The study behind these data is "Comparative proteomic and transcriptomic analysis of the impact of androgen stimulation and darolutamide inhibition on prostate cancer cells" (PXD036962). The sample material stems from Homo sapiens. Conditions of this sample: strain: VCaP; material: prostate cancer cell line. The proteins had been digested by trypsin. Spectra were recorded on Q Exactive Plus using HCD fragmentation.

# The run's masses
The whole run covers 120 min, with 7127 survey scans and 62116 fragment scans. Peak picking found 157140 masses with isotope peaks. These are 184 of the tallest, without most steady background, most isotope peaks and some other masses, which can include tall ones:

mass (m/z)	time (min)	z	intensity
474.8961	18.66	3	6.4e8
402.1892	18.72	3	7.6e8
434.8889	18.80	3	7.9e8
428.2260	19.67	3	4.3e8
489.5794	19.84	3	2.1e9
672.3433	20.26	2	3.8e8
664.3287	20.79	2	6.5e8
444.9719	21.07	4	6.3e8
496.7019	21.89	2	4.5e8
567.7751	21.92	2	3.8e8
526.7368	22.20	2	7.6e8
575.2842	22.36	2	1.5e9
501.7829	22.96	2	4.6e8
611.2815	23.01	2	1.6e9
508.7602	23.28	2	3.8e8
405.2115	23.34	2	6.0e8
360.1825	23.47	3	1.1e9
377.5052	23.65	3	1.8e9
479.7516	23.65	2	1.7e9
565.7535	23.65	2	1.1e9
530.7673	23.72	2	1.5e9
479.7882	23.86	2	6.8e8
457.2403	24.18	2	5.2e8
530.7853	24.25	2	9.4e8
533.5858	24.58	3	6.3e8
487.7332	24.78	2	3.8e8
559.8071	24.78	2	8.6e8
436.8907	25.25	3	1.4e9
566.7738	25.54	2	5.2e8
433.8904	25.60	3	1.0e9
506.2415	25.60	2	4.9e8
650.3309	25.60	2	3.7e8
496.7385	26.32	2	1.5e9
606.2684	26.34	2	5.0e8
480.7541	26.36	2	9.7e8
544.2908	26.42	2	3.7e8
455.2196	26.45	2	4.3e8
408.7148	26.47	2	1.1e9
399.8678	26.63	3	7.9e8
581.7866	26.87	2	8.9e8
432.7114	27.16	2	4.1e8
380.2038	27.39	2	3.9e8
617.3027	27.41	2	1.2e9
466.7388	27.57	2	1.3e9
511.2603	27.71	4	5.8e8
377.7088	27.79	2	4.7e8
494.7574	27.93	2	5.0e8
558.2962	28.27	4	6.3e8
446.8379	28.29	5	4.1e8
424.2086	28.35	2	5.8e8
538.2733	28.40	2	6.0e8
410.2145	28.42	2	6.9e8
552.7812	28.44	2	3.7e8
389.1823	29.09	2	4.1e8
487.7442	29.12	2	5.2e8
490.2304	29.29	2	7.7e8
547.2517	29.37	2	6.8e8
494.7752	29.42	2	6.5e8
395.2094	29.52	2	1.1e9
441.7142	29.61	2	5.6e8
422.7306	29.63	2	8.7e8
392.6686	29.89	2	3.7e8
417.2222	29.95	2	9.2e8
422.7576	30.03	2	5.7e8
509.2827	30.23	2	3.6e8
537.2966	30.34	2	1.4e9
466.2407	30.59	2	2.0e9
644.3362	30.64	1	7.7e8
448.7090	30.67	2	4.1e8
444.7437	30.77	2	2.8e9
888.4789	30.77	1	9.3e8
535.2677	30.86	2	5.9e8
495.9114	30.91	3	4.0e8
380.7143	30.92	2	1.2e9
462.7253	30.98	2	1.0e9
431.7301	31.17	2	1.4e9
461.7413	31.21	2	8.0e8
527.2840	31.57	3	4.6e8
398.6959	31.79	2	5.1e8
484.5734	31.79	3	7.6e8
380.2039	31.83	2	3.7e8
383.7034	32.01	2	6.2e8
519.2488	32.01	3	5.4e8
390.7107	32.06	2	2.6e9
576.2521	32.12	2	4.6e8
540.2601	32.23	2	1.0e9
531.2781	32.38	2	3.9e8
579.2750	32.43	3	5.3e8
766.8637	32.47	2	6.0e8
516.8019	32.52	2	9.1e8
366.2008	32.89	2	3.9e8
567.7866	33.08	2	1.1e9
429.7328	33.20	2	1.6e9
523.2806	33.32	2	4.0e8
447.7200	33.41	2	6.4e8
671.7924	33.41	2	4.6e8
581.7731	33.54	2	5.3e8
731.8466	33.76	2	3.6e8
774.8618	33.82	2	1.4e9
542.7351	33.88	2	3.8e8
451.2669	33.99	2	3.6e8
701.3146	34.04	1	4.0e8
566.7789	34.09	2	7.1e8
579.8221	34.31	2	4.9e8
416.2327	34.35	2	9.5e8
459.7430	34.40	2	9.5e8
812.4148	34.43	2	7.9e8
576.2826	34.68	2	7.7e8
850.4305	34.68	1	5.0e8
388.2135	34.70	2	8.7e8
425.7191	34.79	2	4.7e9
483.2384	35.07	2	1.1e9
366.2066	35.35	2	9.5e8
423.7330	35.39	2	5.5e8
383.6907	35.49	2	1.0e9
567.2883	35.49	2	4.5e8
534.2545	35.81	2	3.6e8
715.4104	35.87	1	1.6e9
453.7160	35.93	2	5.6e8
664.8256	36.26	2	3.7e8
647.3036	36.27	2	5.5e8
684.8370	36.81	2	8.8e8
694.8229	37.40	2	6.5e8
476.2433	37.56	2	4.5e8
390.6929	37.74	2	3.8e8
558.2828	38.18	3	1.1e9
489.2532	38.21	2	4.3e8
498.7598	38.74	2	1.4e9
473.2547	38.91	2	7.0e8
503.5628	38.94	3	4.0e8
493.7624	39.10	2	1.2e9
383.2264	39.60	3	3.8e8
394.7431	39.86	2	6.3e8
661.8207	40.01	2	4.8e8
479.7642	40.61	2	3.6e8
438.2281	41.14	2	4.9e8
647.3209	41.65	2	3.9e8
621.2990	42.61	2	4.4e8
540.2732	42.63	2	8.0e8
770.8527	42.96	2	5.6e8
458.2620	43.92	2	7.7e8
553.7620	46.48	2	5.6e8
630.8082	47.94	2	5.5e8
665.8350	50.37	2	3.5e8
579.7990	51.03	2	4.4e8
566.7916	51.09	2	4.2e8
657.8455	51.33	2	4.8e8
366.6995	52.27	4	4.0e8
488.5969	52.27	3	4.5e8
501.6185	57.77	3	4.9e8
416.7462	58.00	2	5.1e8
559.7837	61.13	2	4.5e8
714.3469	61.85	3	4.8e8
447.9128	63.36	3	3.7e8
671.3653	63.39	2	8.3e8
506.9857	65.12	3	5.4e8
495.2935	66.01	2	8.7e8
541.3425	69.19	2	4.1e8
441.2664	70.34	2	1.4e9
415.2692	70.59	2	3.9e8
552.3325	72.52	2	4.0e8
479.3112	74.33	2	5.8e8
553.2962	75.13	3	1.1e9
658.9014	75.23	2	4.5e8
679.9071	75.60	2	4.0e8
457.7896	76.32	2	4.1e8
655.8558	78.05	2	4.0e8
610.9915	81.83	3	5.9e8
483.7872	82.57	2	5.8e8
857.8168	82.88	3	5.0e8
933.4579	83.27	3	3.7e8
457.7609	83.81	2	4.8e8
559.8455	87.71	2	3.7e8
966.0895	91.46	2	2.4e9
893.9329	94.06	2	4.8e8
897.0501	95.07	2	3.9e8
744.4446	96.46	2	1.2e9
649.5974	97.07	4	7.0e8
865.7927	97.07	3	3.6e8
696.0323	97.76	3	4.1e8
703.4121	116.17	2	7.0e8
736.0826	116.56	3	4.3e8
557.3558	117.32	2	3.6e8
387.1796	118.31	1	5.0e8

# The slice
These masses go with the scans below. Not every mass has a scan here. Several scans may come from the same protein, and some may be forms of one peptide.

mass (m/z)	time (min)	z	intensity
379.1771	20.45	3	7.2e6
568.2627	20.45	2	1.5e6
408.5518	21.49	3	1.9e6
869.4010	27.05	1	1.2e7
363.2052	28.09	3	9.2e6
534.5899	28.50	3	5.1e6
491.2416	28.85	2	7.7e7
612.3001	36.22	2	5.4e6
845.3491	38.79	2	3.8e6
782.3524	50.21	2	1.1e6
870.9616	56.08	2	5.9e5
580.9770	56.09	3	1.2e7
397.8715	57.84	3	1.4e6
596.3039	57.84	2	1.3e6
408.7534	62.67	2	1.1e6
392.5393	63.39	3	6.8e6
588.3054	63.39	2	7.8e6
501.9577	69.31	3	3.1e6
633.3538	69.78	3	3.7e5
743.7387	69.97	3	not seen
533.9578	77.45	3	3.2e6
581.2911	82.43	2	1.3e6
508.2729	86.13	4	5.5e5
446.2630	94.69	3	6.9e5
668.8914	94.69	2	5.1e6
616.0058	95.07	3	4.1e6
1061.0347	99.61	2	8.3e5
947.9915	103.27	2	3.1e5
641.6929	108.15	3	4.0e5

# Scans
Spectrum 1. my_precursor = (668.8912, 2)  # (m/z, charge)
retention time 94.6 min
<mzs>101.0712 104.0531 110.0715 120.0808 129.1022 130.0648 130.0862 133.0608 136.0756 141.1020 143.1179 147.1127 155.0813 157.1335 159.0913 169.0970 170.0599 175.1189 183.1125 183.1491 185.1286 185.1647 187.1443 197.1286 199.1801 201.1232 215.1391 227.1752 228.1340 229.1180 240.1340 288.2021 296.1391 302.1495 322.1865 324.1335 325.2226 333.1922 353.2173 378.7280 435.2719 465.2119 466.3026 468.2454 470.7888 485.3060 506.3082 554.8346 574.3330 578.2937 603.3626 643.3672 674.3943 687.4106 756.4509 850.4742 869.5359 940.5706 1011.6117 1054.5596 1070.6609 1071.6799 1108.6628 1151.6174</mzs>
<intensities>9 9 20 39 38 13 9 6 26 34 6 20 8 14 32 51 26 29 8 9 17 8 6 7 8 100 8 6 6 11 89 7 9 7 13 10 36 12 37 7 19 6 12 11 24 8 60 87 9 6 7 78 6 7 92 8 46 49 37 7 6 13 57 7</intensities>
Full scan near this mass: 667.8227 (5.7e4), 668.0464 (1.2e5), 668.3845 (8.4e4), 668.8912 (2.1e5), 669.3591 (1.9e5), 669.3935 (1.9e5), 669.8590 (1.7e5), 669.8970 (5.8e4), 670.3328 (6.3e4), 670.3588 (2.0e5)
Identified fragments:
175.1189,y1
288.2021,y2
435.2719,y3
506.3082,y4
643.3672,y5
756.4509,y6
378.7280,y6++
869.5359,y7
940.5706,y8
470.7888,y8++
1011.6117,y9
1108.6628,y10
554.8346,y10++
229.1180,b2
468.2454,b5
201.1232,a2
141.1020,int(PA-CO)
157.1335,int(AI-CO)
169.0970,int(PA)
185.1286,int(AI)
199.1801,int(IL-CO)
227.1752,int(IL)
240.1340,int(PAA)
322.1865,int(LHA)
353.2173,int(IPAA)
466.3026,int(PAAIL)
603.3626,int(PAAILH)
110.0715,Imm-H
120.0808,Imm-F
Best hit: DIPAAILHAFLR
Confidence: 99%

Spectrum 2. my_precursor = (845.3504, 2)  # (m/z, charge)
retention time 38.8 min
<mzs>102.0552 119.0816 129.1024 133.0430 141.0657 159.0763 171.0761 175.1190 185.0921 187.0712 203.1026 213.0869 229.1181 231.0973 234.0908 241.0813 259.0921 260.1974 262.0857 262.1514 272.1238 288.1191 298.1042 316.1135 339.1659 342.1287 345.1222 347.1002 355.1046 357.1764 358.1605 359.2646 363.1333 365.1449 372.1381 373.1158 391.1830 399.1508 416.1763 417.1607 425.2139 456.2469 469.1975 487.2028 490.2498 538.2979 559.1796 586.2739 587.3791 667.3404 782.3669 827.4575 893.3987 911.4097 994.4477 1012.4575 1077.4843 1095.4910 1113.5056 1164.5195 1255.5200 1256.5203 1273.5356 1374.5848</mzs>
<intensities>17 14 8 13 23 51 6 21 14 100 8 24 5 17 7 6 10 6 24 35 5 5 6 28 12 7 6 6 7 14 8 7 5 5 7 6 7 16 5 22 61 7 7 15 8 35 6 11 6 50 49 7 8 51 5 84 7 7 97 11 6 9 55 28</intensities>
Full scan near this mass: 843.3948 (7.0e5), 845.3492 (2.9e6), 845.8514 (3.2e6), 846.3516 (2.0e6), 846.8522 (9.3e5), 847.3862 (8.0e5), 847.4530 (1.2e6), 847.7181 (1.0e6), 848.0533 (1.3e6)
Identified fragments:
175.1190,y1
262.1514,y2
425.2139,y3
538.2979,y4
667.3404,y5
782.3669,y6
911.4097,y7
1012.4575,y8
1113.5056,y9
1273.5356,y10
1374.5848,y11
187.0712,b2
316.1135,b3
417.1607,b4
893.3987,y7-H2O
994.4477,y8-H2O
1095.4910,y9-H2O
1255.5200,y10-H2O
1256.5203,y10-NH3
298.1042,b3-H2O
399.1508,b4-H2O
559.1796,b5-H2O
159.0763,a2
288.1191,a3
185.0921,int(TT-H2O)
203.1026,int(TT)
213.0869,int(ET-H2O)
231.0973,int(ET)
234.0908,int(TC(+57.02)-CO)
241.0813,int(EE-H2O)
259.0921,int(EE)
262.0857,int(TC(+57.02))
345.1222,int(TC(+57.02)T-H2O)
358.1605,int(DEI)
363.1333,int(TC(+57.02)T)
487.2028,int(EDEI)
102.0552,Imm-E
133.0430,Imm-C(cam)
Best hit: GEETC(+57.02)TTEDEIYSR
Confidence: 99%

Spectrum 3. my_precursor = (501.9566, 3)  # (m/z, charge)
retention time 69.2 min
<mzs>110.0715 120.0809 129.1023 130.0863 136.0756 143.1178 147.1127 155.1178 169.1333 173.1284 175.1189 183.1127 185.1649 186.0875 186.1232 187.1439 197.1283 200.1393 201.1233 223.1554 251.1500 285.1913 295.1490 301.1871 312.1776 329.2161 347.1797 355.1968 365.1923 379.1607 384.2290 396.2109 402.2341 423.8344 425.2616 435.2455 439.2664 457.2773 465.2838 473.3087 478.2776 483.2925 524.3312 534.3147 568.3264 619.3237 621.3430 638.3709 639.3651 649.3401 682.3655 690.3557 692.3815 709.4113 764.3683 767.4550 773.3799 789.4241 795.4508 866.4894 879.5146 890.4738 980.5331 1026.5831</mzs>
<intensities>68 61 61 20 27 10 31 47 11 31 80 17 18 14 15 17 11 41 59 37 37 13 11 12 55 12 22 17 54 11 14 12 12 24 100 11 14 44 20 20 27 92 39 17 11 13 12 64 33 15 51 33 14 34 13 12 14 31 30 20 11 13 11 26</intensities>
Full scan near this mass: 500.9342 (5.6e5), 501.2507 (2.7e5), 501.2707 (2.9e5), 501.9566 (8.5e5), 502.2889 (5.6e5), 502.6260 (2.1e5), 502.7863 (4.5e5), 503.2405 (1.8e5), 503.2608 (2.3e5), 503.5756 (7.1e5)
Identified fragments:
175.1189,y1
312.1776,y2
425.2616,y3
524.3312,y4
638.3709,y5
709.4113,y6
879.5146,y8
1026.5831,y9
365.1923,b3
478.2776,b4
682.3655,b6
795.4508,b7
866.4894,b8
980.5331,b9
295.1490,y2-NH3
621.3430,y5-NH3
692.3815,y6-NH3
347.1797,b3-H2O
200.1393,a2
767.4550,a7
186.0875,int(AN)
223.1554,int(IH-CO)
251.1500,int(IH)
110.0715,Imm-H
120.0809,Imm-F
Best hit: NIHIFGLANVLHR
Confidence: 99%

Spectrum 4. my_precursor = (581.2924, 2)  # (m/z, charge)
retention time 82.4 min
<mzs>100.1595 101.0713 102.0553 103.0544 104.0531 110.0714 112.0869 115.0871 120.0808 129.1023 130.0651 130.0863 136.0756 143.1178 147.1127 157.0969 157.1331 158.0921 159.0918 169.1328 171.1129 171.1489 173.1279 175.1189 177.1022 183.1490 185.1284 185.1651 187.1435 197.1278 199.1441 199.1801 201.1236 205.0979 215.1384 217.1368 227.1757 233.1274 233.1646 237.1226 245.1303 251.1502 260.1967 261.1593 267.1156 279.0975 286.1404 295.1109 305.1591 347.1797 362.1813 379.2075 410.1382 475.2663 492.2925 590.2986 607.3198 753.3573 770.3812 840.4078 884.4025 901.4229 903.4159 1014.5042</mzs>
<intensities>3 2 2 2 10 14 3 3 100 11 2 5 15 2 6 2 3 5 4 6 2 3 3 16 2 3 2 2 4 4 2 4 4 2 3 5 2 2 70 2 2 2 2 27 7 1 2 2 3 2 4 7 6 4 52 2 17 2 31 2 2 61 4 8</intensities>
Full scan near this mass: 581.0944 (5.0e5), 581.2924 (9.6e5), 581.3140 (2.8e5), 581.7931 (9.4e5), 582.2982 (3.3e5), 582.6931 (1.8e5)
Identified fragments:
175.1189,y1
379.2075,y3
492.2925,y4
607.3198,y5
770.3812,y6
901.4229,y7
1014.5042,y8
261.1593,b2
158.0921,y1-NH3
305.1591,y2-NH3
362.1813,y3-NH3
475.2663,y4-NH3
590.2986,y5-NH3
753.3573,y6-NH3
884.4025,y7-NH3
233.1646,a2
143.1178,int(LG-CO)
171.1129,int(LG)
177.1022,int(GF-CO)
205.0979,int(GF)
217.1368,int(LM-CO)
245.1303,int(LM)
267.1156,int(MY-CO)
279.0975,int(YD)
286.1404,int(DLG)
295.1109,int(MY)
410.1382,int(MYD)
104.0531,Imm-M
112.0869,Imm-R-NH3
120.0808,Imm-F
136.0756,Imm-Y
Best hit: FLMYDLGFR
Confidence: 99%

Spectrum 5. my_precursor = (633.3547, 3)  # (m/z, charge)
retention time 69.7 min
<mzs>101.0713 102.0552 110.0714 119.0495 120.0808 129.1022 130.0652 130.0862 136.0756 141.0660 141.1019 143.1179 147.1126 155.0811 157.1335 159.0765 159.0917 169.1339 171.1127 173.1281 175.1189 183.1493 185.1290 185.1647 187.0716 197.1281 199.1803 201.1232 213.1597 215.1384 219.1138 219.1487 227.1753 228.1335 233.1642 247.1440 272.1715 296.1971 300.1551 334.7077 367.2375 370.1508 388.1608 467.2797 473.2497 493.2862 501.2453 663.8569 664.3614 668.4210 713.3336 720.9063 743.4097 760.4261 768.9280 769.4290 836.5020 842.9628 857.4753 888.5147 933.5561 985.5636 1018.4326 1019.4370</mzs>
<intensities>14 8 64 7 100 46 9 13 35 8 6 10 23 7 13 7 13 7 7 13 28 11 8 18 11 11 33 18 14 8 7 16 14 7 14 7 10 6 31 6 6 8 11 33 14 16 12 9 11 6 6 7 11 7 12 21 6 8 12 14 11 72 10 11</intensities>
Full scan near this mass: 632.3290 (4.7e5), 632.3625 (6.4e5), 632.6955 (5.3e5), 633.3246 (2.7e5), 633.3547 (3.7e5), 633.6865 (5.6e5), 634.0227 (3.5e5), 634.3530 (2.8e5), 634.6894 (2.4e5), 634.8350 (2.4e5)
Identified fragments:
147.1126,y1
888.5147,y7
985.5636,y8
493.2862,y8++
743.4097,y12++
187.0716,b2
300.1551,b3
129.1022,y1-H2O
130.0862,y1-NH3
159.0765,a2
370.1508,int(SYH-H2O)
388.1608,int(SYH)
501.2453,int(LSYH)
110.0714,Imm-H
120.0808,Imm-F
136.0756,Imm-Y
Best hit: ADLILSYHPPIFRPMK
Confidence: 90%

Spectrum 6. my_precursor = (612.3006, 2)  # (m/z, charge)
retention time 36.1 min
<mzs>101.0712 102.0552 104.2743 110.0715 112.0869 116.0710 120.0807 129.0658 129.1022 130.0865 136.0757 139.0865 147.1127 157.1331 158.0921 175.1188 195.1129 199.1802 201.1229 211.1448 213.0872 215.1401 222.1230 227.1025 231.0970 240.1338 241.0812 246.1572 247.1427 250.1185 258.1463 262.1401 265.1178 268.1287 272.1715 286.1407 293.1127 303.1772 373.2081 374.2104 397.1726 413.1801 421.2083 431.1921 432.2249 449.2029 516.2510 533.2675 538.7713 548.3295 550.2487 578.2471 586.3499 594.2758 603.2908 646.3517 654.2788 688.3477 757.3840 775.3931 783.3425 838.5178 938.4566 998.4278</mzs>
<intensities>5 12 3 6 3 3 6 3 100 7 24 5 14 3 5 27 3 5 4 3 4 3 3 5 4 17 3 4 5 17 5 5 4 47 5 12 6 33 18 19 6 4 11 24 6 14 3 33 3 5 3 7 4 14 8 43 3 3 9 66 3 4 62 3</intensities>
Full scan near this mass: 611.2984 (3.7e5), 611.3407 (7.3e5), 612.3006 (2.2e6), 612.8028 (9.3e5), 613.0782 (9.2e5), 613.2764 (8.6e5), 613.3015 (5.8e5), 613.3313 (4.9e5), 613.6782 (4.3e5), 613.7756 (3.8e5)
Identified fragments:
175.1188,y1
303.1772,y2
533.2675,y4
646.3517,y5
775.3931,y6
938.4566,y7
286.1407,b2
449.2029,b3
578.2471,b4
158.0921,y1-NH3
757.3840,y6-H2O
268.1287,b2-H2O
431.1921,b3-H2O
258.1463,a2
421.2083,a3
550.2487,a4
603.2908,p-H2O++
213.0872,int(TE-H2O)
215.1401,int(IT)
231.0970,int(TE)
265.1178,int(YE-CO)
293.1127,int(YE)
101.0712,Imm-Q
102.0552,Imm-E
112.0869,Imm-R-NH3
136.0757,Imm-Y
Best hit: (+27.99)-EKYEITEQR
Confidence: 65%
Other possibilities: EK(+27.99)YEITEQR 20%
These differ only in where the modification sits.

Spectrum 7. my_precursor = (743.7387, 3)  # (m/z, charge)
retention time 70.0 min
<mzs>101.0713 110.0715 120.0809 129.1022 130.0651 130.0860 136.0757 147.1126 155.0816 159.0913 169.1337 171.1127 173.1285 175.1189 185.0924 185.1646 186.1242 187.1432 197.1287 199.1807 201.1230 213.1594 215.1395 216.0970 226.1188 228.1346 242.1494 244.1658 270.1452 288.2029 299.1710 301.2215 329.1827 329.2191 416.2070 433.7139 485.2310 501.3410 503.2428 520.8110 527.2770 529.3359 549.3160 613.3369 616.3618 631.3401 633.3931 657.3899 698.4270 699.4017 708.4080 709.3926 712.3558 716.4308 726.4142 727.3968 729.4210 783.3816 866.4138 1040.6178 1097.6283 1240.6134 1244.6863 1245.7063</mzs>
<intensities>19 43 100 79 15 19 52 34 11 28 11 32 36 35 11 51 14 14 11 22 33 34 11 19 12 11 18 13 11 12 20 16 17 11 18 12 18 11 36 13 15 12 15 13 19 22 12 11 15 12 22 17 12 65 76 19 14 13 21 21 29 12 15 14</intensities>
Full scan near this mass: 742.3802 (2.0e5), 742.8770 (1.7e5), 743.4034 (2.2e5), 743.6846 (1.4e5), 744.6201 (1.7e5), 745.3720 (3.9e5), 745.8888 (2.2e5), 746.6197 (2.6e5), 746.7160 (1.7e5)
Identified fragments:
147.1126,y1
729.4210,y6
1040.6178,y9
520.8110,y9++
1097.6283,y10
549.3160,y10++
1244.6863,y11
712.3558,b6
783.3816,b7
129.1022,y1-H2O
130.0860,y1-NH3
866.4138,b8-H2O
433.7139,b8-H2O++
299.1710,int(NLA)
110.0715,Imm-H
120.0809,Imm-F
Best hit: M(+15.99)SLHNLATVFGPTLLRPSEK picked at isotope +2
Confidence: 90%

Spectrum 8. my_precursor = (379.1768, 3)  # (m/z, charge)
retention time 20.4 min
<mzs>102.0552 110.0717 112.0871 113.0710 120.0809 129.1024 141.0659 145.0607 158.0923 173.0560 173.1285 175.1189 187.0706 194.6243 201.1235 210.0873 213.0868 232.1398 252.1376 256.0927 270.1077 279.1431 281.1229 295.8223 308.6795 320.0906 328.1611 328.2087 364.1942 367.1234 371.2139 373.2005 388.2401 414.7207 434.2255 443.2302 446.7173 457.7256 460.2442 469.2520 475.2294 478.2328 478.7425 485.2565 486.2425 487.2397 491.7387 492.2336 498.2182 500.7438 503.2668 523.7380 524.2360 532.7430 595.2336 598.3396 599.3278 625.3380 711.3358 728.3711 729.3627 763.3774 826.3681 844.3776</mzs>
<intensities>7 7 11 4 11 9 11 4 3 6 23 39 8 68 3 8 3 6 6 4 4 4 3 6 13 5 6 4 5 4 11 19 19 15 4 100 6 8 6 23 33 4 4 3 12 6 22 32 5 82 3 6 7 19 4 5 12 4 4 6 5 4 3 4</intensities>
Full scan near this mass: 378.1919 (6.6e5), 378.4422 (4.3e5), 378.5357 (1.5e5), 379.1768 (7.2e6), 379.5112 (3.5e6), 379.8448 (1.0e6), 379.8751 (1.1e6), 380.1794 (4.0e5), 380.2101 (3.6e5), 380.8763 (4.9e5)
Identified fragments:
175.1189,y1
388.2401,y3
194.6243,y3++
503.2668,y4
252.1376,y4++
308.6795,y5++
373.2005,y6++
446.7173,y7++
475.2294,y8++
532.7430,y9++
187.0706,b2
158.0923,y1-NH3
371.2139,y3-NH3
485.2565,y4-H2O
486.2425,y4-NH3
598.3396,y5-H2O
599.3278,y5-NH3
728.3711,y6-NH3
364.1942,y6-H2O++
414.7207,y7-CH4SO++
443.2302,y8-CH4SO++
500.7438,y9-CH4SO++
523.7380,y9-H2O++
320.0906,int(N(+0.98)GM(+15.99))
102.0552,Imm-E
112.0871,Imm-R-NH3
524.2360,y9-H2O++ 13C
Best hit: AN(+0.98)GM(+15.99)ELDGRR
Confidence: 99%

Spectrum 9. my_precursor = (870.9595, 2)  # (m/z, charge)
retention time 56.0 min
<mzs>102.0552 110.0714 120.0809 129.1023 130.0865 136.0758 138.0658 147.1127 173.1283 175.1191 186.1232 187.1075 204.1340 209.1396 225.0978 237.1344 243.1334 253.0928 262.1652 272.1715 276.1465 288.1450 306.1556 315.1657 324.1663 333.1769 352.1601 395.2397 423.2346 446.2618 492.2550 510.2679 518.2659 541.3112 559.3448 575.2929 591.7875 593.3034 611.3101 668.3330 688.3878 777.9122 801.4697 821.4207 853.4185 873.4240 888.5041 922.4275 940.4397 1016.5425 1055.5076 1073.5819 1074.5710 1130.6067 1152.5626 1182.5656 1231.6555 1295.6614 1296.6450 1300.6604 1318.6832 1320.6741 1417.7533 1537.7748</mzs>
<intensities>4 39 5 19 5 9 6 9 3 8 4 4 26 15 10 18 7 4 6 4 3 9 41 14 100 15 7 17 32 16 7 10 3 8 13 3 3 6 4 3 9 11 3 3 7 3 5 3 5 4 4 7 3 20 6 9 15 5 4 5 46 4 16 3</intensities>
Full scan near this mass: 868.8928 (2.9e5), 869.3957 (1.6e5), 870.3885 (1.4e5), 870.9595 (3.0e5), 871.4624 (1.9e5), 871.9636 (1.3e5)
Identified fragments:
147.1127,y1
204.1340,y2
333.1769,y3
446.2618,y4
559.3448,y5
688.3878,y6
801.4697,y7
888.5041,y8
1073.5819,y11
1130.6067,y12
1231.6555,y13
1318.6832,y14
1417.7533,y15
777.9122,y16++
821.4207,y17++
187.1075,b2
324.1663,b3
423.2346,b4
510.2679,b5
611.3101,b6
668.3330,b7
853.4185,b10
940.4397,b11
1182.5656,b13
591.7875,b13++
1295.6614,b14
1537.7748,b16
129.1023,y1-H2O
130.0865,y1-NH3
186.1232,y2-H2O
315.1657,y3-H2O
1300.6604,y14-H2O
306.1556,b3-H2O
492.2550,b5-H2O
593.3034,b6-H2O
922.4275,b11-H2O
518.2659,b12-H2O++
395.2397,a4
209.1396,int(HV-CO)
225.0978,int(SH)
237.1344,int(HV)
243.1334,int(LE)
102.0552,Imm-E
110.0714,Imm-H
Best hit: VSHVSTGGGASLELLEGK
Confidence: 99%

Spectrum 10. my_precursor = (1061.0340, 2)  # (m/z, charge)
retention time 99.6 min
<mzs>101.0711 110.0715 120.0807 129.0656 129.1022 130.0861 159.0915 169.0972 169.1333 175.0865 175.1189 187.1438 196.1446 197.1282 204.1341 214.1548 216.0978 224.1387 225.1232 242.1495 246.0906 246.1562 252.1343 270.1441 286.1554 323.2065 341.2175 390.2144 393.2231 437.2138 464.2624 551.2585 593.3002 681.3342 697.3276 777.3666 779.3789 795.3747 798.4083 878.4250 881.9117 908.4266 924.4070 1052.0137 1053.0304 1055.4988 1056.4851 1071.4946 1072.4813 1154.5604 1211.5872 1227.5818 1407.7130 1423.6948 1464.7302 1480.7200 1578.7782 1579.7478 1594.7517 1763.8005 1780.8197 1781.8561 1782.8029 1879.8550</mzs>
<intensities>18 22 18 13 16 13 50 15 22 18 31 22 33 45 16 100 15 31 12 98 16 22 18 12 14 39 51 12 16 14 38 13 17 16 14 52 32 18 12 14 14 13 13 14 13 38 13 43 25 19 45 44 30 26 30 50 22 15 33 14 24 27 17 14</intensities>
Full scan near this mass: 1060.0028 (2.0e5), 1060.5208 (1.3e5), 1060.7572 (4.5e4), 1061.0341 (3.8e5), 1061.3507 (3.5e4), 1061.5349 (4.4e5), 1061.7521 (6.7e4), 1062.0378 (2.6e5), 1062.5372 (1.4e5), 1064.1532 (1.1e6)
Identified fragments:
175.1189,y1
246.1562,y2
393.2231,y3
464.2624,y4
593.3002,y5
779.3789,y6
908.4266,y7
1055.4988,y8
1154.5604,y9
1211.5872,y10
1407.7130,y12
1464.7302,y13
1578.7782,y14
1780.8197,y15
242.1495,b2
341.2175,b3
1763.8005,y15-NH3
881.9117,y15-H2O++
224.1387,b2-H2O
225.1232,b2-NH3
323.2065,b3-H2O
697.3276,b6-NH3
101.0711,a1
214.1548,a2
1052.0137,p-H2O++
169.1333,int(PV-CO)
197.1282,int(PV)
120.0807,Imm-F
159.0915,Imm-W
Best hit: QIVW(+15.99)NGPVGVFEWEAFAR
Confidence: 50%
Other possibilities: QIVWNGP(+15.99)VGVFEWEAFAR 15%; QIVWNGPVGVFEW(+15.99)EAFAR 5%
These differ only in where the modification sits.

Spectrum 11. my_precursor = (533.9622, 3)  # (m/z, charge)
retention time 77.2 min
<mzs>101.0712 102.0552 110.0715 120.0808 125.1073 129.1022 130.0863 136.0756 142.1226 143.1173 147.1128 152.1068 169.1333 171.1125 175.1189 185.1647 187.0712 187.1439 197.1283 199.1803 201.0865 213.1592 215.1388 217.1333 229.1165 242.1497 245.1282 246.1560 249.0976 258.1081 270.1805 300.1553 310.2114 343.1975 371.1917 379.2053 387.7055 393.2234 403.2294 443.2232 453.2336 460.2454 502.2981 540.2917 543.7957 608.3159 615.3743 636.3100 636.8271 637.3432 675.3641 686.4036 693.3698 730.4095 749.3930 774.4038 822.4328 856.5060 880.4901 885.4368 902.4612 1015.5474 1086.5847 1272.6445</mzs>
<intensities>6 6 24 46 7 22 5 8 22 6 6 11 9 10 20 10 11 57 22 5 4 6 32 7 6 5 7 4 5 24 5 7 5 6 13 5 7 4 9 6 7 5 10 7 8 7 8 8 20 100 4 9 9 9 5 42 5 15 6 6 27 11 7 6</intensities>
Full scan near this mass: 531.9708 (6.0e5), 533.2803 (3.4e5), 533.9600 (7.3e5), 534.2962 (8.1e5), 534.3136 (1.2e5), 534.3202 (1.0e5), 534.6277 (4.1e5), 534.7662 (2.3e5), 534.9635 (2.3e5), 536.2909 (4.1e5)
Identified fragments:
175.1189,y1
246.1560,y2
393.2234,y3
540.2917,y4
637.3432,y5
774.4038,y6
387.7055,y6++
902.4612,y7
1015.5474,y8
1086.5847,y9
543.7957,y9++
608.3159,y10++
1272.6445,y11
636.8271,y11++
693.3698,y12++
215.1388,b2
885.4368,y7-NH3
443.2232,y7-NH3++
197.1283,b2-H2O
310.2114,b3-H2O
187.1439,a2
143.1173,int(LG-CO)
171.1125,int(LG)
187.0712,int(GE)
201.0865,int(EA)
217.1333,int(PF-CO)
242.1497,int(LQ)
245.1282,int(PF)
258.1081,int(GEA)
300.1553,int(LGE)
371.1917,int(LGEA)
379.2053,int(LQH)
101.0712,Imm-Q
102.0552,Imm-E
110.0715,Imm-H
120.0808,Imm-F
Best hit: LTLGEALQHPFFAR
Confidence: 99%

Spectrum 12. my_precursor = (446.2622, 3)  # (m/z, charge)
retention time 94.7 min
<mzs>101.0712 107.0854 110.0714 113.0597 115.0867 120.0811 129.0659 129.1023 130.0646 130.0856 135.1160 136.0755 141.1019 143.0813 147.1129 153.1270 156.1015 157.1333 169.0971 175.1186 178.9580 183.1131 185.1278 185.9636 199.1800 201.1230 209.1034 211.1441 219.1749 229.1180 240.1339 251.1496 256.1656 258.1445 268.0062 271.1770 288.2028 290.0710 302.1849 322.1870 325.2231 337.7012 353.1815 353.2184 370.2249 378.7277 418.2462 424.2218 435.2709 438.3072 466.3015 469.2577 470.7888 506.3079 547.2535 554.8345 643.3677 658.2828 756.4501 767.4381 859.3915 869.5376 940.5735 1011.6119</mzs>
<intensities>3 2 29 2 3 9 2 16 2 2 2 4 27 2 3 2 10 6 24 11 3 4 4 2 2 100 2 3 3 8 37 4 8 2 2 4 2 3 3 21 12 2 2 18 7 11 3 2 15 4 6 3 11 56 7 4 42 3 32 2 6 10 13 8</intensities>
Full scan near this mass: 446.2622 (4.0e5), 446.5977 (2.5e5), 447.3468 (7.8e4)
Same neutral mass as scan 1, in a different charge state and at about the same time. Shared peaks include scan 1's y5, y6, y6++, y7, y8, y8++, y9 and y10++.
Identified fragments:
175.1186,y1
288.2028,y2
435.2709,y3
506.3079,y4
643.3677,y5
322.1870,y5++
756.4501,y6
378.7277,y6++
869.5376,y7
940.5735,y8
470.7888,y8++
1011.6119,y9
554.8345,y10++
370.2249,y10+++
229.1180,b2
271.1770,y2-NH3
418.2462,y3-NH3
201.1230,a2
115.0867,int(AA-CO)
141.1019,int(PA-CO)
143.0813,int(AA)
157.1333,int(AI-CO)
169.0971,int(PA)
185.1278,int(AI)
209.1034,int(HA)
211.1441,int(IP)
240.1339,int(PAA)
251.1496,int(LH)
256.1656,int(AAI)
353.2184,int(IPAA)
466.3015,int(PAAIL)
469.2577,int(LHAF)
110.0714,Imm-H
120.0811,Imm-F
Best hit: DIPAAILHAFLR
Confidence: 99%

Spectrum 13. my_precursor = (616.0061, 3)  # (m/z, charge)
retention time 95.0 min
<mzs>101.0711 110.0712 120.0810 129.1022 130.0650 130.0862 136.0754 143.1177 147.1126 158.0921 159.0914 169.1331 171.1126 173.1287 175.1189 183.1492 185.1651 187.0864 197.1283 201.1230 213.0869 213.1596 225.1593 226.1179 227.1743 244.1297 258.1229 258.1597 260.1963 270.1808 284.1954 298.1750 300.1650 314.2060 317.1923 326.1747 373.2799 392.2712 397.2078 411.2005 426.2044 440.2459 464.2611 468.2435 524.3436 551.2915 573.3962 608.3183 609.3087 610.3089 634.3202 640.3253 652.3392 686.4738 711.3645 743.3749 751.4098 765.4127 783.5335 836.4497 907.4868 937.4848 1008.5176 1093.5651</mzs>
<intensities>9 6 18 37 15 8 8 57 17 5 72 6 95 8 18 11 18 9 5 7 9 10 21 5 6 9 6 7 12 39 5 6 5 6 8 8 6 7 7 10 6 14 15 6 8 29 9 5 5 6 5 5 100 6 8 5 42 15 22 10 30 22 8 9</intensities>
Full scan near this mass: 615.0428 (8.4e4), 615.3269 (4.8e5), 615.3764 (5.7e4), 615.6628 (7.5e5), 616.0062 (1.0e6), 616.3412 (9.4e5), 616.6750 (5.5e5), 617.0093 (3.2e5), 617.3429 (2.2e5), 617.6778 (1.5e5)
Identified fragments: none made
Best hit: no confident match

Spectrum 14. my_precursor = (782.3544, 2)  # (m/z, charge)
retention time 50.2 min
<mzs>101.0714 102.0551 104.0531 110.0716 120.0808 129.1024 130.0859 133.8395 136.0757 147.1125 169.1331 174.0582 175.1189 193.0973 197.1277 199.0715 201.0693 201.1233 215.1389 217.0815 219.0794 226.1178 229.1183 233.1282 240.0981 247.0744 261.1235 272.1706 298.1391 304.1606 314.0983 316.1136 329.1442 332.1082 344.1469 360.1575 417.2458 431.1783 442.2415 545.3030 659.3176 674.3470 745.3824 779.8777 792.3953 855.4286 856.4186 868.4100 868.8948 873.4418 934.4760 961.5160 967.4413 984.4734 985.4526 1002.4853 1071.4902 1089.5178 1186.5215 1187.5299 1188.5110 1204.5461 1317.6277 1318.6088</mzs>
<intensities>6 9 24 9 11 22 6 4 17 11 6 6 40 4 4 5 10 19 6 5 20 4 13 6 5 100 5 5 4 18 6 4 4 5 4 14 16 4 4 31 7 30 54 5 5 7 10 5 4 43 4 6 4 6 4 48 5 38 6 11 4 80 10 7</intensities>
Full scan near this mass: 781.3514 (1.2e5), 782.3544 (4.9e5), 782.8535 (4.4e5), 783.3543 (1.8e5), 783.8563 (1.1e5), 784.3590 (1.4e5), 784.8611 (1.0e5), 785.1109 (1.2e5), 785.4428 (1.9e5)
Identified fragments:
175.1189,y1
304.1606,y2
417.2458,y3
545.3030,y4
674.3470,y5
745.3824,y6
873.4418,y7
1002.4853,y8
1089.5178,y9
1204.5461,y10
1317.6277,y11
659.3176,y11++
247.0744,b2
360.1575,b3
855.4286,y7-H2O
856.4186,y7-NH3
984.4734,y8-H2O
985.4526,y8-NH3
219.0794,a2
199.0715,int(SE-H2O)
201.1233,int(DL-CO)
217.0815,int(SE)
229.1183,int(DL)
314.0983,int(N(+0.98)SE-H2O)
329.1442,int(EQA)
332.1082,int(N(+0.98)SE)
344.1469,int(DLN(+0.98))
431.1783,int(DLN(+0.98)S)
101.0714,Imm-Q
102.0551,Imm-E
104.0531,Imm-M
Best hit: MDLN(+0.98)SEQAEQLER
Confidence: 99%

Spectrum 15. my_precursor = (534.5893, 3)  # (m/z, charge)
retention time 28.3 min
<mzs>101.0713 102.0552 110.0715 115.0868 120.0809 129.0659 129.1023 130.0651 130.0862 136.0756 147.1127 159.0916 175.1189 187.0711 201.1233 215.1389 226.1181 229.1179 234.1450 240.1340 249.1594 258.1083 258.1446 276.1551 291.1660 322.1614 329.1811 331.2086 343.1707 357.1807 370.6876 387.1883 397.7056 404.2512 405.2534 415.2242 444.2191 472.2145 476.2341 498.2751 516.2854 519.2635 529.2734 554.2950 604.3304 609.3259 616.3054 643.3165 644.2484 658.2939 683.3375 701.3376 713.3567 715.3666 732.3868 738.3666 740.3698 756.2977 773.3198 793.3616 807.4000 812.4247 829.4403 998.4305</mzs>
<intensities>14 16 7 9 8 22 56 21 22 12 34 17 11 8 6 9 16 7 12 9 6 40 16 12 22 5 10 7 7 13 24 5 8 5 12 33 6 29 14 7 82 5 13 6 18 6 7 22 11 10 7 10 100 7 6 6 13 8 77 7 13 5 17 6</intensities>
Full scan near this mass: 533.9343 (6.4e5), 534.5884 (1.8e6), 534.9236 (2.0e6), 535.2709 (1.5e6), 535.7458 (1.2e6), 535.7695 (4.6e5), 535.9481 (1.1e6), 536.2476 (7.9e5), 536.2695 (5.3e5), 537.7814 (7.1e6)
Identified fragments:
147.1127,y1
276.1551,y2
476.2341,y4
604.3304,y5
732.3868,y6
829.4403,y7
415.2242,y7++
343.1707,b3
472.2145,b4
658.2939,b5
773.3198,b6
998.4305,b8
129.1023,y1-H2O
130.0862,y1-NH3
258.1446,y2-H2O
387.1883,y3-H2O
715.3666,y6-NH3
756.2977,b6-NH3
444.2191,a4
329.1811,int(KAE)
554.2950,int(PQKAE)
683.3375,int(PQKAEE)
101.0713,Imm-Q
102.0552,Imm-E
159.0916,Imm-W
Best hit: RGEEWDPQKAEEK
Confidence: 99%
Probably co-isolated: AGEVPSPEAGR (2+, m/z 535.27): b2 129.0659, y1 175.1189, b3 258.1083, y5 529.2734, y6 616.3054, y7 713.3567, y8 812.4247

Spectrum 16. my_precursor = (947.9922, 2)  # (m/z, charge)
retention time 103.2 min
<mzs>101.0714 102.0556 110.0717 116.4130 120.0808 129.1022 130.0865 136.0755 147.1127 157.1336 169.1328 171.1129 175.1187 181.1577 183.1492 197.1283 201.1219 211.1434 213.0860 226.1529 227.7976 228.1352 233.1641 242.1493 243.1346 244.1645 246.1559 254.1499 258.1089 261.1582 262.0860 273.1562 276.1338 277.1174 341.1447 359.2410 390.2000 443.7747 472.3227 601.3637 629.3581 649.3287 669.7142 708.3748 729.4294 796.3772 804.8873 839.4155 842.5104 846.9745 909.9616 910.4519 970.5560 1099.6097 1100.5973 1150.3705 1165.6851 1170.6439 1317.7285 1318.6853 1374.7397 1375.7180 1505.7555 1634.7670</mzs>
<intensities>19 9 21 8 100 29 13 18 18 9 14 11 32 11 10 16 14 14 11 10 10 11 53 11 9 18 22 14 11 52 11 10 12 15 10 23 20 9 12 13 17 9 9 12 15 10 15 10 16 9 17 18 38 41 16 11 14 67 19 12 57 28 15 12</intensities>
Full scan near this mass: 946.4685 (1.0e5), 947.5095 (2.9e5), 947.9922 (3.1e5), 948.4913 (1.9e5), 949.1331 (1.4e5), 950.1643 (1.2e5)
Identified fragments:
175.1187,y1
246.1559,y2
359.2410,y3
472.3227,y4
601.3637,y5
729.4294,y6
842.5104,y7
970.5560,y8
1099.6097,y9
1170.6439,y10
1317.7285,y11
1374.7397,y12
1505.7555,y13
261.1582,b2
390.2000,b3
796.3772,b7
233.1641,a2
242.1493,int(QL)
243.1346,int(EI)
258.1089,int(EQ)
276.1338,int(GFA)
277.1174,int(FE)
101.0714,Imm-Q
102.0556,Imm-E
120.0808,Imm-F
Best hit: LFEMGFAEQLQEIIAR
Confidence: 99%

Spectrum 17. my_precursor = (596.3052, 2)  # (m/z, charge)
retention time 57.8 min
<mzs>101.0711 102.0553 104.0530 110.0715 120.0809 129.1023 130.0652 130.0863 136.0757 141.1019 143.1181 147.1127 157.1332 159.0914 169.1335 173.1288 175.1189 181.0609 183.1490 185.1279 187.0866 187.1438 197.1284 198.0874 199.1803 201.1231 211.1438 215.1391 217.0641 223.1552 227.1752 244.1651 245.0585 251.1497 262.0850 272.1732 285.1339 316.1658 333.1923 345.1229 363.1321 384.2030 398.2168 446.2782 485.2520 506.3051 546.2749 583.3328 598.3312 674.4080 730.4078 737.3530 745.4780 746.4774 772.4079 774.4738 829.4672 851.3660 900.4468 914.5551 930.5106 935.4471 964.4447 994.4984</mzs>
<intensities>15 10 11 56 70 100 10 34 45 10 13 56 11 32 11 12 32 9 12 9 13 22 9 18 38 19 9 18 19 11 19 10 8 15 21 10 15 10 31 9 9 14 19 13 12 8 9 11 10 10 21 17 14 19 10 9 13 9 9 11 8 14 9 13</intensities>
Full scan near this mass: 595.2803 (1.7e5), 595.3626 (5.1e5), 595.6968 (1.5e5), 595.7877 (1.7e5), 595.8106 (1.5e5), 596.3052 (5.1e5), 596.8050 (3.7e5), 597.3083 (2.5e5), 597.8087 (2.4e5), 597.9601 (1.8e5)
Identified fragments:
147.1127,y1
333.1923,y2
446.2782,y3
583.3328,y4
730.4078,y5
829.4672,y6
930.5106,y7
262.0850,b2
363.1321,b3
129.1023,y1-H2O
130.0863,y1-NH3
316.1658,y2-NH3
198.0874,b2-CH4SO
245.0585,b2-NH3
345.1229,b3-H2O
384.2030,int(VFH)
398.2168,int(FHI)
485.2520,int(TVFH)
104.0530,Imm-M
110.0715,Imm-H
120.0809,Imm-F
159.0914,Imm-W
Best hit: M(+15.99)NTVFHIWK
Confidence: 99%

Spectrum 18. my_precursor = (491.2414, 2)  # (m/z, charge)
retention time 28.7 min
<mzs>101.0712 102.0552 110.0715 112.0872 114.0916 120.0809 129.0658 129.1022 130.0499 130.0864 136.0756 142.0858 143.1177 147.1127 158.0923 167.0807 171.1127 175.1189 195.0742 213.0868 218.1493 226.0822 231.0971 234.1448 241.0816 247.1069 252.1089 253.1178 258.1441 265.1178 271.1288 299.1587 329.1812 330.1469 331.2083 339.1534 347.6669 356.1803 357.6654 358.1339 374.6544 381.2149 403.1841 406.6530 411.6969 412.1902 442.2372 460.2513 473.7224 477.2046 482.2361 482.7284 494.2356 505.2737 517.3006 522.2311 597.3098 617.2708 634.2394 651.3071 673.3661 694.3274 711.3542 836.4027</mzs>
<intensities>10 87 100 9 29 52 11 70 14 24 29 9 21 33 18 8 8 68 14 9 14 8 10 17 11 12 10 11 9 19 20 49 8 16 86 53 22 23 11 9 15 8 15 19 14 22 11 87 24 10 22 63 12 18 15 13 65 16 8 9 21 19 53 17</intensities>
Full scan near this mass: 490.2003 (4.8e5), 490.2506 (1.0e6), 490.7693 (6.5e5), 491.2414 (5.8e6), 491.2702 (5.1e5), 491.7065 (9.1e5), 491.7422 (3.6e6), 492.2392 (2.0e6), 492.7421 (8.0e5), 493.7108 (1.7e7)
Identified fragments:
175.1189,y1
460.2513,y4
597.3098,y5
299.1587,y5++
522.2311,b5
158.0923,y1-NH3
442.2372,y4-H2O
171.1127,a2
494.2356,a5
482.2361,p-H2O++
482.7284,p-NH3++
252.1089,int(GHG)
102.0552,Imm-E
110.0715,Imm-H
112.0872,Imm-R-NH3
Best hit: TPEGHGEVR
Confidence: 85%

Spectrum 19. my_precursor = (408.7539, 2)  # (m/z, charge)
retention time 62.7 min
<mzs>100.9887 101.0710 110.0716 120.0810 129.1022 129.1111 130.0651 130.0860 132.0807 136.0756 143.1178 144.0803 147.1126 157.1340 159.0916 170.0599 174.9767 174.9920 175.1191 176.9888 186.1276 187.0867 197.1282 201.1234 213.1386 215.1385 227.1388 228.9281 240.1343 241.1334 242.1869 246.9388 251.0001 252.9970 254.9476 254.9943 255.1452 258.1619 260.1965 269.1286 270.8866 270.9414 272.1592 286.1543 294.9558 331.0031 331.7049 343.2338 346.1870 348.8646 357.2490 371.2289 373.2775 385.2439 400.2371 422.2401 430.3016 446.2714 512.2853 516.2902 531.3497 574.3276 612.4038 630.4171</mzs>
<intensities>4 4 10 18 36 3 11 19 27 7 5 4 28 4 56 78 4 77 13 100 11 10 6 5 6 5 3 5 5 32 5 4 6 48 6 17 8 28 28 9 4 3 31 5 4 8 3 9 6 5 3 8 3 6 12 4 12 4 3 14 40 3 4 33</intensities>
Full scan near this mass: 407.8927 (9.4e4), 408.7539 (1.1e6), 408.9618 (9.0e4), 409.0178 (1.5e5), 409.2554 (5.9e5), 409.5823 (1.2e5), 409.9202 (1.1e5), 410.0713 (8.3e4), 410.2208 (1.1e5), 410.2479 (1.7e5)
Identified fragments:
147.1126,y1
260.1965,y2
373.2775,y3
430.3016,y4
531.3497,y5
630.4171,y6
286.1543,b2
129.1022,y1-H2O
130.0860,y1-NH3
242.1869,y2-H2O
612.4038,y6-H2O
258.1619,a2
400.2371,p-NH3++
272.1592,int(TGL)
371.2289,int(VTGL)
385.2439,int(TGLL)
159.0916,Imm-W
Best hit: WVTGLLK
Confidence: 99%

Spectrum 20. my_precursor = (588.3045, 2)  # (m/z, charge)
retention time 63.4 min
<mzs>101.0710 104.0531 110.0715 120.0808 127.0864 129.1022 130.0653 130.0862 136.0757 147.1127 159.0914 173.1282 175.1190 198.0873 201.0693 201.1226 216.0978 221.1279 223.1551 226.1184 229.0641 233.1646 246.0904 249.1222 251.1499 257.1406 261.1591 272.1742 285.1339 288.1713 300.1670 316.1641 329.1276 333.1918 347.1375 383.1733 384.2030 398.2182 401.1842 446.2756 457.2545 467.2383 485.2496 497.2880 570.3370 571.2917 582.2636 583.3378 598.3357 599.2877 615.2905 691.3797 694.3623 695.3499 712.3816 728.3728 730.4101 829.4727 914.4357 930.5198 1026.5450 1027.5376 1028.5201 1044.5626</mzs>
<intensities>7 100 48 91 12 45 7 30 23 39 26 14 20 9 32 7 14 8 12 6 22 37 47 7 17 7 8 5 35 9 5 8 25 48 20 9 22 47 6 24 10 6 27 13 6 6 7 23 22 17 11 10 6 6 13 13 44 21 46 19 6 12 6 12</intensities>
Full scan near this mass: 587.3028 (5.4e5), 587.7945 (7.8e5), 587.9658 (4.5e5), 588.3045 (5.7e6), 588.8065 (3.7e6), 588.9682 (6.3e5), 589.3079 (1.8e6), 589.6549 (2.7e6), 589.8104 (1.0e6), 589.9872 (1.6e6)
Against scan 17, this peptide measures about 16.00 Da lighter. Shared peaks include scan 17's y1, y2, y3, y4, y5, y6 and y7. Moved by the same mass: scan 17's b2 to 246.0904, b3 to 347.1375.
Identified fragments:
147.1127,y1
333.1918,y2
446.2756,y3
583.3378,y4
730.4101,y5
829.4727,y6
930.5198,y7
1044.5626,y8
246.0904,b2
347.1375,b3
129.1022,y1-H2O
130.0862,y1-NH3
316.1641,y2-NH3
457.2545,y7-NH3++
1026.5450,y8-H2O
1027.5376,y8-NH3
229.0641,b2-NH3
329.1276,b3-H2O
173.1282,int(TV-CO)
198.0873,int(NT-H2O)
201.1226,int(TV)
216.0978,int(NT)
223.1551,int(HI-CO)
251.1499,int(HI)
257.1406,int(FH-CO)
285.1339,int(FH)
384.2030,int(VFH)
398.2182,int(FHI)
485.2496,int(TVFH)
497.2880,int(VFHI)
104.0531,Imm-M
110.0715,Imm-H
120.0808,Imm-F
159.0914,Imm-W
Best hit: MNTVFHIWK
Confidence: 99%

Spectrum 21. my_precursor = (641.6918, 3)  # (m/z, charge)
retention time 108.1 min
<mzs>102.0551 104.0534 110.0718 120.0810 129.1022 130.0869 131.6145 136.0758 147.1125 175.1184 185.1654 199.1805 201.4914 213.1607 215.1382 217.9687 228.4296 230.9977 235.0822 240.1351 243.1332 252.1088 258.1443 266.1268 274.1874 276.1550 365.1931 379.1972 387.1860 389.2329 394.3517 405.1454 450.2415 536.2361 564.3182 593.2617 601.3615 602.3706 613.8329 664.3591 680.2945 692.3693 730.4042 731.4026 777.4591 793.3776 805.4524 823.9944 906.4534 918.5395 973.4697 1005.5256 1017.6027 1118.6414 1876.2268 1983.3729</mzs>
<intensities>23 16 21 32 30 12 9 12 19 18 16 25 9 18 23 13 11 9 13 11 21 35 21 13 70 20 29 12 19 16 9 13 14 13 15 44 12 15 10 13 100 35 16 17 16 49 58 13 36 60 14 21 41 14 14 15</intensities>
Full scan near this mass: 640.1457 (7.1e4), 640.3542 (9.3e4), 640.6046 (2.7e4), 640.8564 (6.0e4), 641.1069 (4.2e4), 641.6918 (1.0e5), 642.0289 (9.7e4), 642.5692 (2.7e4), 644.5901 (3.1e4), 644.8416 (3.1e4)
Identified fragments:
147.1125,y1
276.1550,y2
536.2361,y4
593.2617,y5
680.2945,y6
793.3776,y7
906.4534,y8
1005.5256,y9
243.1332,b2
564.3182,b5
692.3693,b6
805.4524,b7
918.5395,b8
1017.6027,b9
129.1022,y1-H2O
130.0869,y1-NH3
258.1443,y2-H2O
387.1860,y3-H2O
215.1382,a2
777.4591,a7
185.1654,int(LV-CO)
213.1607,int(LV)
405.1454,int(SGME)
450.2415,int(ALHQ)
102.0551,Imm-E
104.0534,Imm-M
110.0718,Imm-H
Best hit: LEALHQILVLLSGMEEK
Confidence: 99%

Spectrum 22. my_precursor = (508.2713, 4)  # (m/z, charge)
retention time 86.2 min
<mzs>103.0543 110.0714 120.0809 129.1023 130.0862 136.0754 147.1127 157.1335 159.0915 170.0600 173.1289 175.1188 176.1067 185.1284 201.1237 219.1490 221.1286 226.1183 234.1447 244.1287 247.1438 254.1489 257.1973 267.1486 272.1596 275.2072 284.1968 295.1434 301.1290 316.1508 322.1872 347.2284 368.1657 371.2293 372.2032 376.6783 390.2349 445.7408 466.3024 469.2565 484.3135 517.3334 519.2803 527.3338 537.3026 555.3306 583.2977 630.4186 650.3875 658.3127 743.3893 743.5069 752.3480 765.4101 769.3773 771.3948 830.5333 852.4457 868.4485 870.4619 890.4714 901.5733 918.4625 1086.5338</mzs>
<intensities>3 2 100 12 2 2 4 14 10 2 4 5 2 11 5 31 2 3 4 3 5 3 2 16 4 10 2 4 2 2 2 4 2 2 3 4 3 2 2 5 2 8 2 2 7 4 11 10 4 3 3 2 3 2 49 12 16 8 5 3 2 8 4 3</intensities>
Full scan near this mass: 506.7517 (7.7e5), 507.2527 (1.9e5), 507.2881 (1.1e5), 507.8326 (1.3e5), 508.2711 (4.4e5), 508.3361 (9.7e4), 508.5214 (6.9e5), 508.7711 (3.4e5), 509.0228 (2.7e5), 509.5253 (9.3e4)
Identified fragments:
147.1127,y1
275.2072,y2
390.2349,y3
537.3026,y4
650.3875,y5
765.4101,y6
852.4457,y7
295.1434,b2
129.1023,y1-H2O
130.0862,y1-NH3
257.1973,y2-H2O
267.1486,a2
284.1968,int(GII)
316.1508,int(ISD)
371.2293,int(GIIS)
120.0809,Imm-F
Best hit: FFTDLRDGIISDIFDKK
Confidence: 99%

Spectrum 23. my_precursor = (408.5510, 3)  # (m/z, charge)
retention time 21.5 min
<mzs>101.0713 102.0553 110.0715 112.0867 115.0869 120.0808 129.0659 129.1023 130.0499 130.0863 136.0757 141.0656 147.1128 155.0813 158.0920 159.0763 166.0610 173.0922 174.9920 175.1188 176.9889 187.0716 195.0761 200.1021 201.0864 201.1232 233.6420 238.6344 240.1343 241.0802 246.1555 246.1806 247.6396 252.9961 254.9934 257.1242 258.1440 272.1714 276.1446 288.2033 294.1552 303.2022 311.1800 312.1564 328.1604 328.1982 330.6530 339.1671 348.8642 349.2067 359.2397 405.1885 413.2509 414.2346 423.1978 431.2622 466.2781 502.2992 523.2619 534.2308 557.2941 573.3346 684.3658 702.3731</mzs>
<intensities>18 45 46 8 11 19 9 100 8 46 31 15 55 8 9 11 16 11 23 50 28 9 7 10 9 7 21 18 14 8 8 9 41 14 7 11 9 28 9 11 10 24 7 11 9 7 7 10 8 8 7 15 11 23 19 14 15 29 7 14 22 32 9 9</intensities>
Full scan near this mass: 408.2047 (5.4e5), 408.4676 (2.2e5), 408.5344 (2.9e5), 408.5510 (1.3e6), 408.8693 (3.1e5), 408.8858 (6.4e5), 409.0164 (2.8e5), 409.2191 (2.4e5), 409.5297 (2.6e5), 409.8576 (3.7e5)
Identified fragments:
147.1128,y1
246.1806,y2
303.2022,y3
431.2622,y4
502.2992,y5
573.3346,y6
702.3731,y7
166.0610,b1
294.1552,b2
423.1978,b3
129.1023,y1-H2O
130.0863,y1-NH3
413.2509,y4-H2O
414.2346,y4-NH3
684.3658,y7-H2O
276.1446,b2-H2O
405.1885,b3-H2O
257.1242,int(AQG)
328.1604,int(AAQG)
101.0713,Imm-Q
102.0553,Imm-E
110.0715,Imm-H
Best hit: (+27.99)-HKEVEAAQGVK
Confidence: 85%

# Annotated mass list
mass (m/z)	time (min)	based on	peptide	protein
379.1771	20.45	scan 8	AN(+0.98)GM(+15.99)ELDGRR	TRA2A (or a close relative)
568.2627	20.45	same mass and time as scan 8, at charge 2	AN(+0.98)GM(+15.99)ELDGRR	TRA2A (or a close relative)
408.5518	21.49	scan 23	(+27.99)-HKEVEAAQGVK	EIF5B
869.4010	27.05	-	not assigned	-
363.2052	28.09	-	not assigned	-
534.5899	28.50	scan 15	RGEEWDPQKAEEK	SPAG7
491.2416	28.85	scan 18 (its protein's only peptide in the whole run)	TPEGHGEVR	SPATA31H1 (rests on one peptide)
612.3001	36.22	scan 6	(+27.99)-EKYEITEQR (site uncertain)	RPL6
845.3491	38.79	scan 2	GEETC(+57.02)TTEDEIYSR	ZNF615
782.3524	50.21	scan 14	MDLN(+0.98)SEQAEQLER	FAM98B
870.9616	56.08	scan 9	VSHVSTGGGASLELLEGK	PGK1 (or a close relative)
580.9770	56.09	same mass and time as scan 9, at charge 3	VSHVSTGGGASLELLEGK	PGK1 (or a close relative)
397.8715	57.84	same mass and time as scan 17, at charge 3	M(+15.99)NTVFHIWK	NIPSNAP3A
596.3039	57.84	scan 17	M(+15.99)NTVFHIWK	NIPSNAP3A
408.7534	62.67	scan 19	WVTGLLK	URGCP
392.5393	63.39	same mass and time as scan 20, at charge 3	MNTVFHIWK	NIPSNAP3A
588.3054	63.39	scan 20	MNTVFHIWK	NIPSNAP3A
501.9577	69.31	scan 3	NIHIFGLANVLHR	VCPIP1
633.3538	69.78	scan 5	ADLILSYHPPIFRPMK	NIF3L1
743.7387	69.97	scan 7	M(+15.99)SLHNLATVFGPTLLRPSEK picked at isotope +2	BCR
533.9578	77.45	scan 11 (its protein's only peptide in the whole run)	LTLGEALQHPFFAR	CLK2 (rests on one peptide)
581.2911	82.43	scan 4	FLMYDLGFR	TBC1D4
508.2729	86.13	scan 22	FFTDLRDGIISDIFDKK	EIF2AK2
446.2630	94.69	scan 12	DIPAAILHAFLR	URGCP
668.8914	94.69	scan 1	DIPAAILHAFLR	URGCP
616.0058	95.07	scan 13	not assigned	-
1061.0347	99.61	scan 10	QIVW(+15.99)NGPVGVFEWEAFAR (uncertain)	PGK1, if the peptide is right
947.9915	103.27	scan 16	LFEMGFAEQLQEIIAR	DDX54
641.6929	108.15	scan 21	LEALHQILVLLSGMEEK	HERC1

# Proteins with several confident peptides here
- Scans 1, 12 and 19: 2 peptides of Up-regulator of cell proliferation (URGCP, Q8TCY9). These scans cover residues 674-680 and 794-805 of its 931 residues.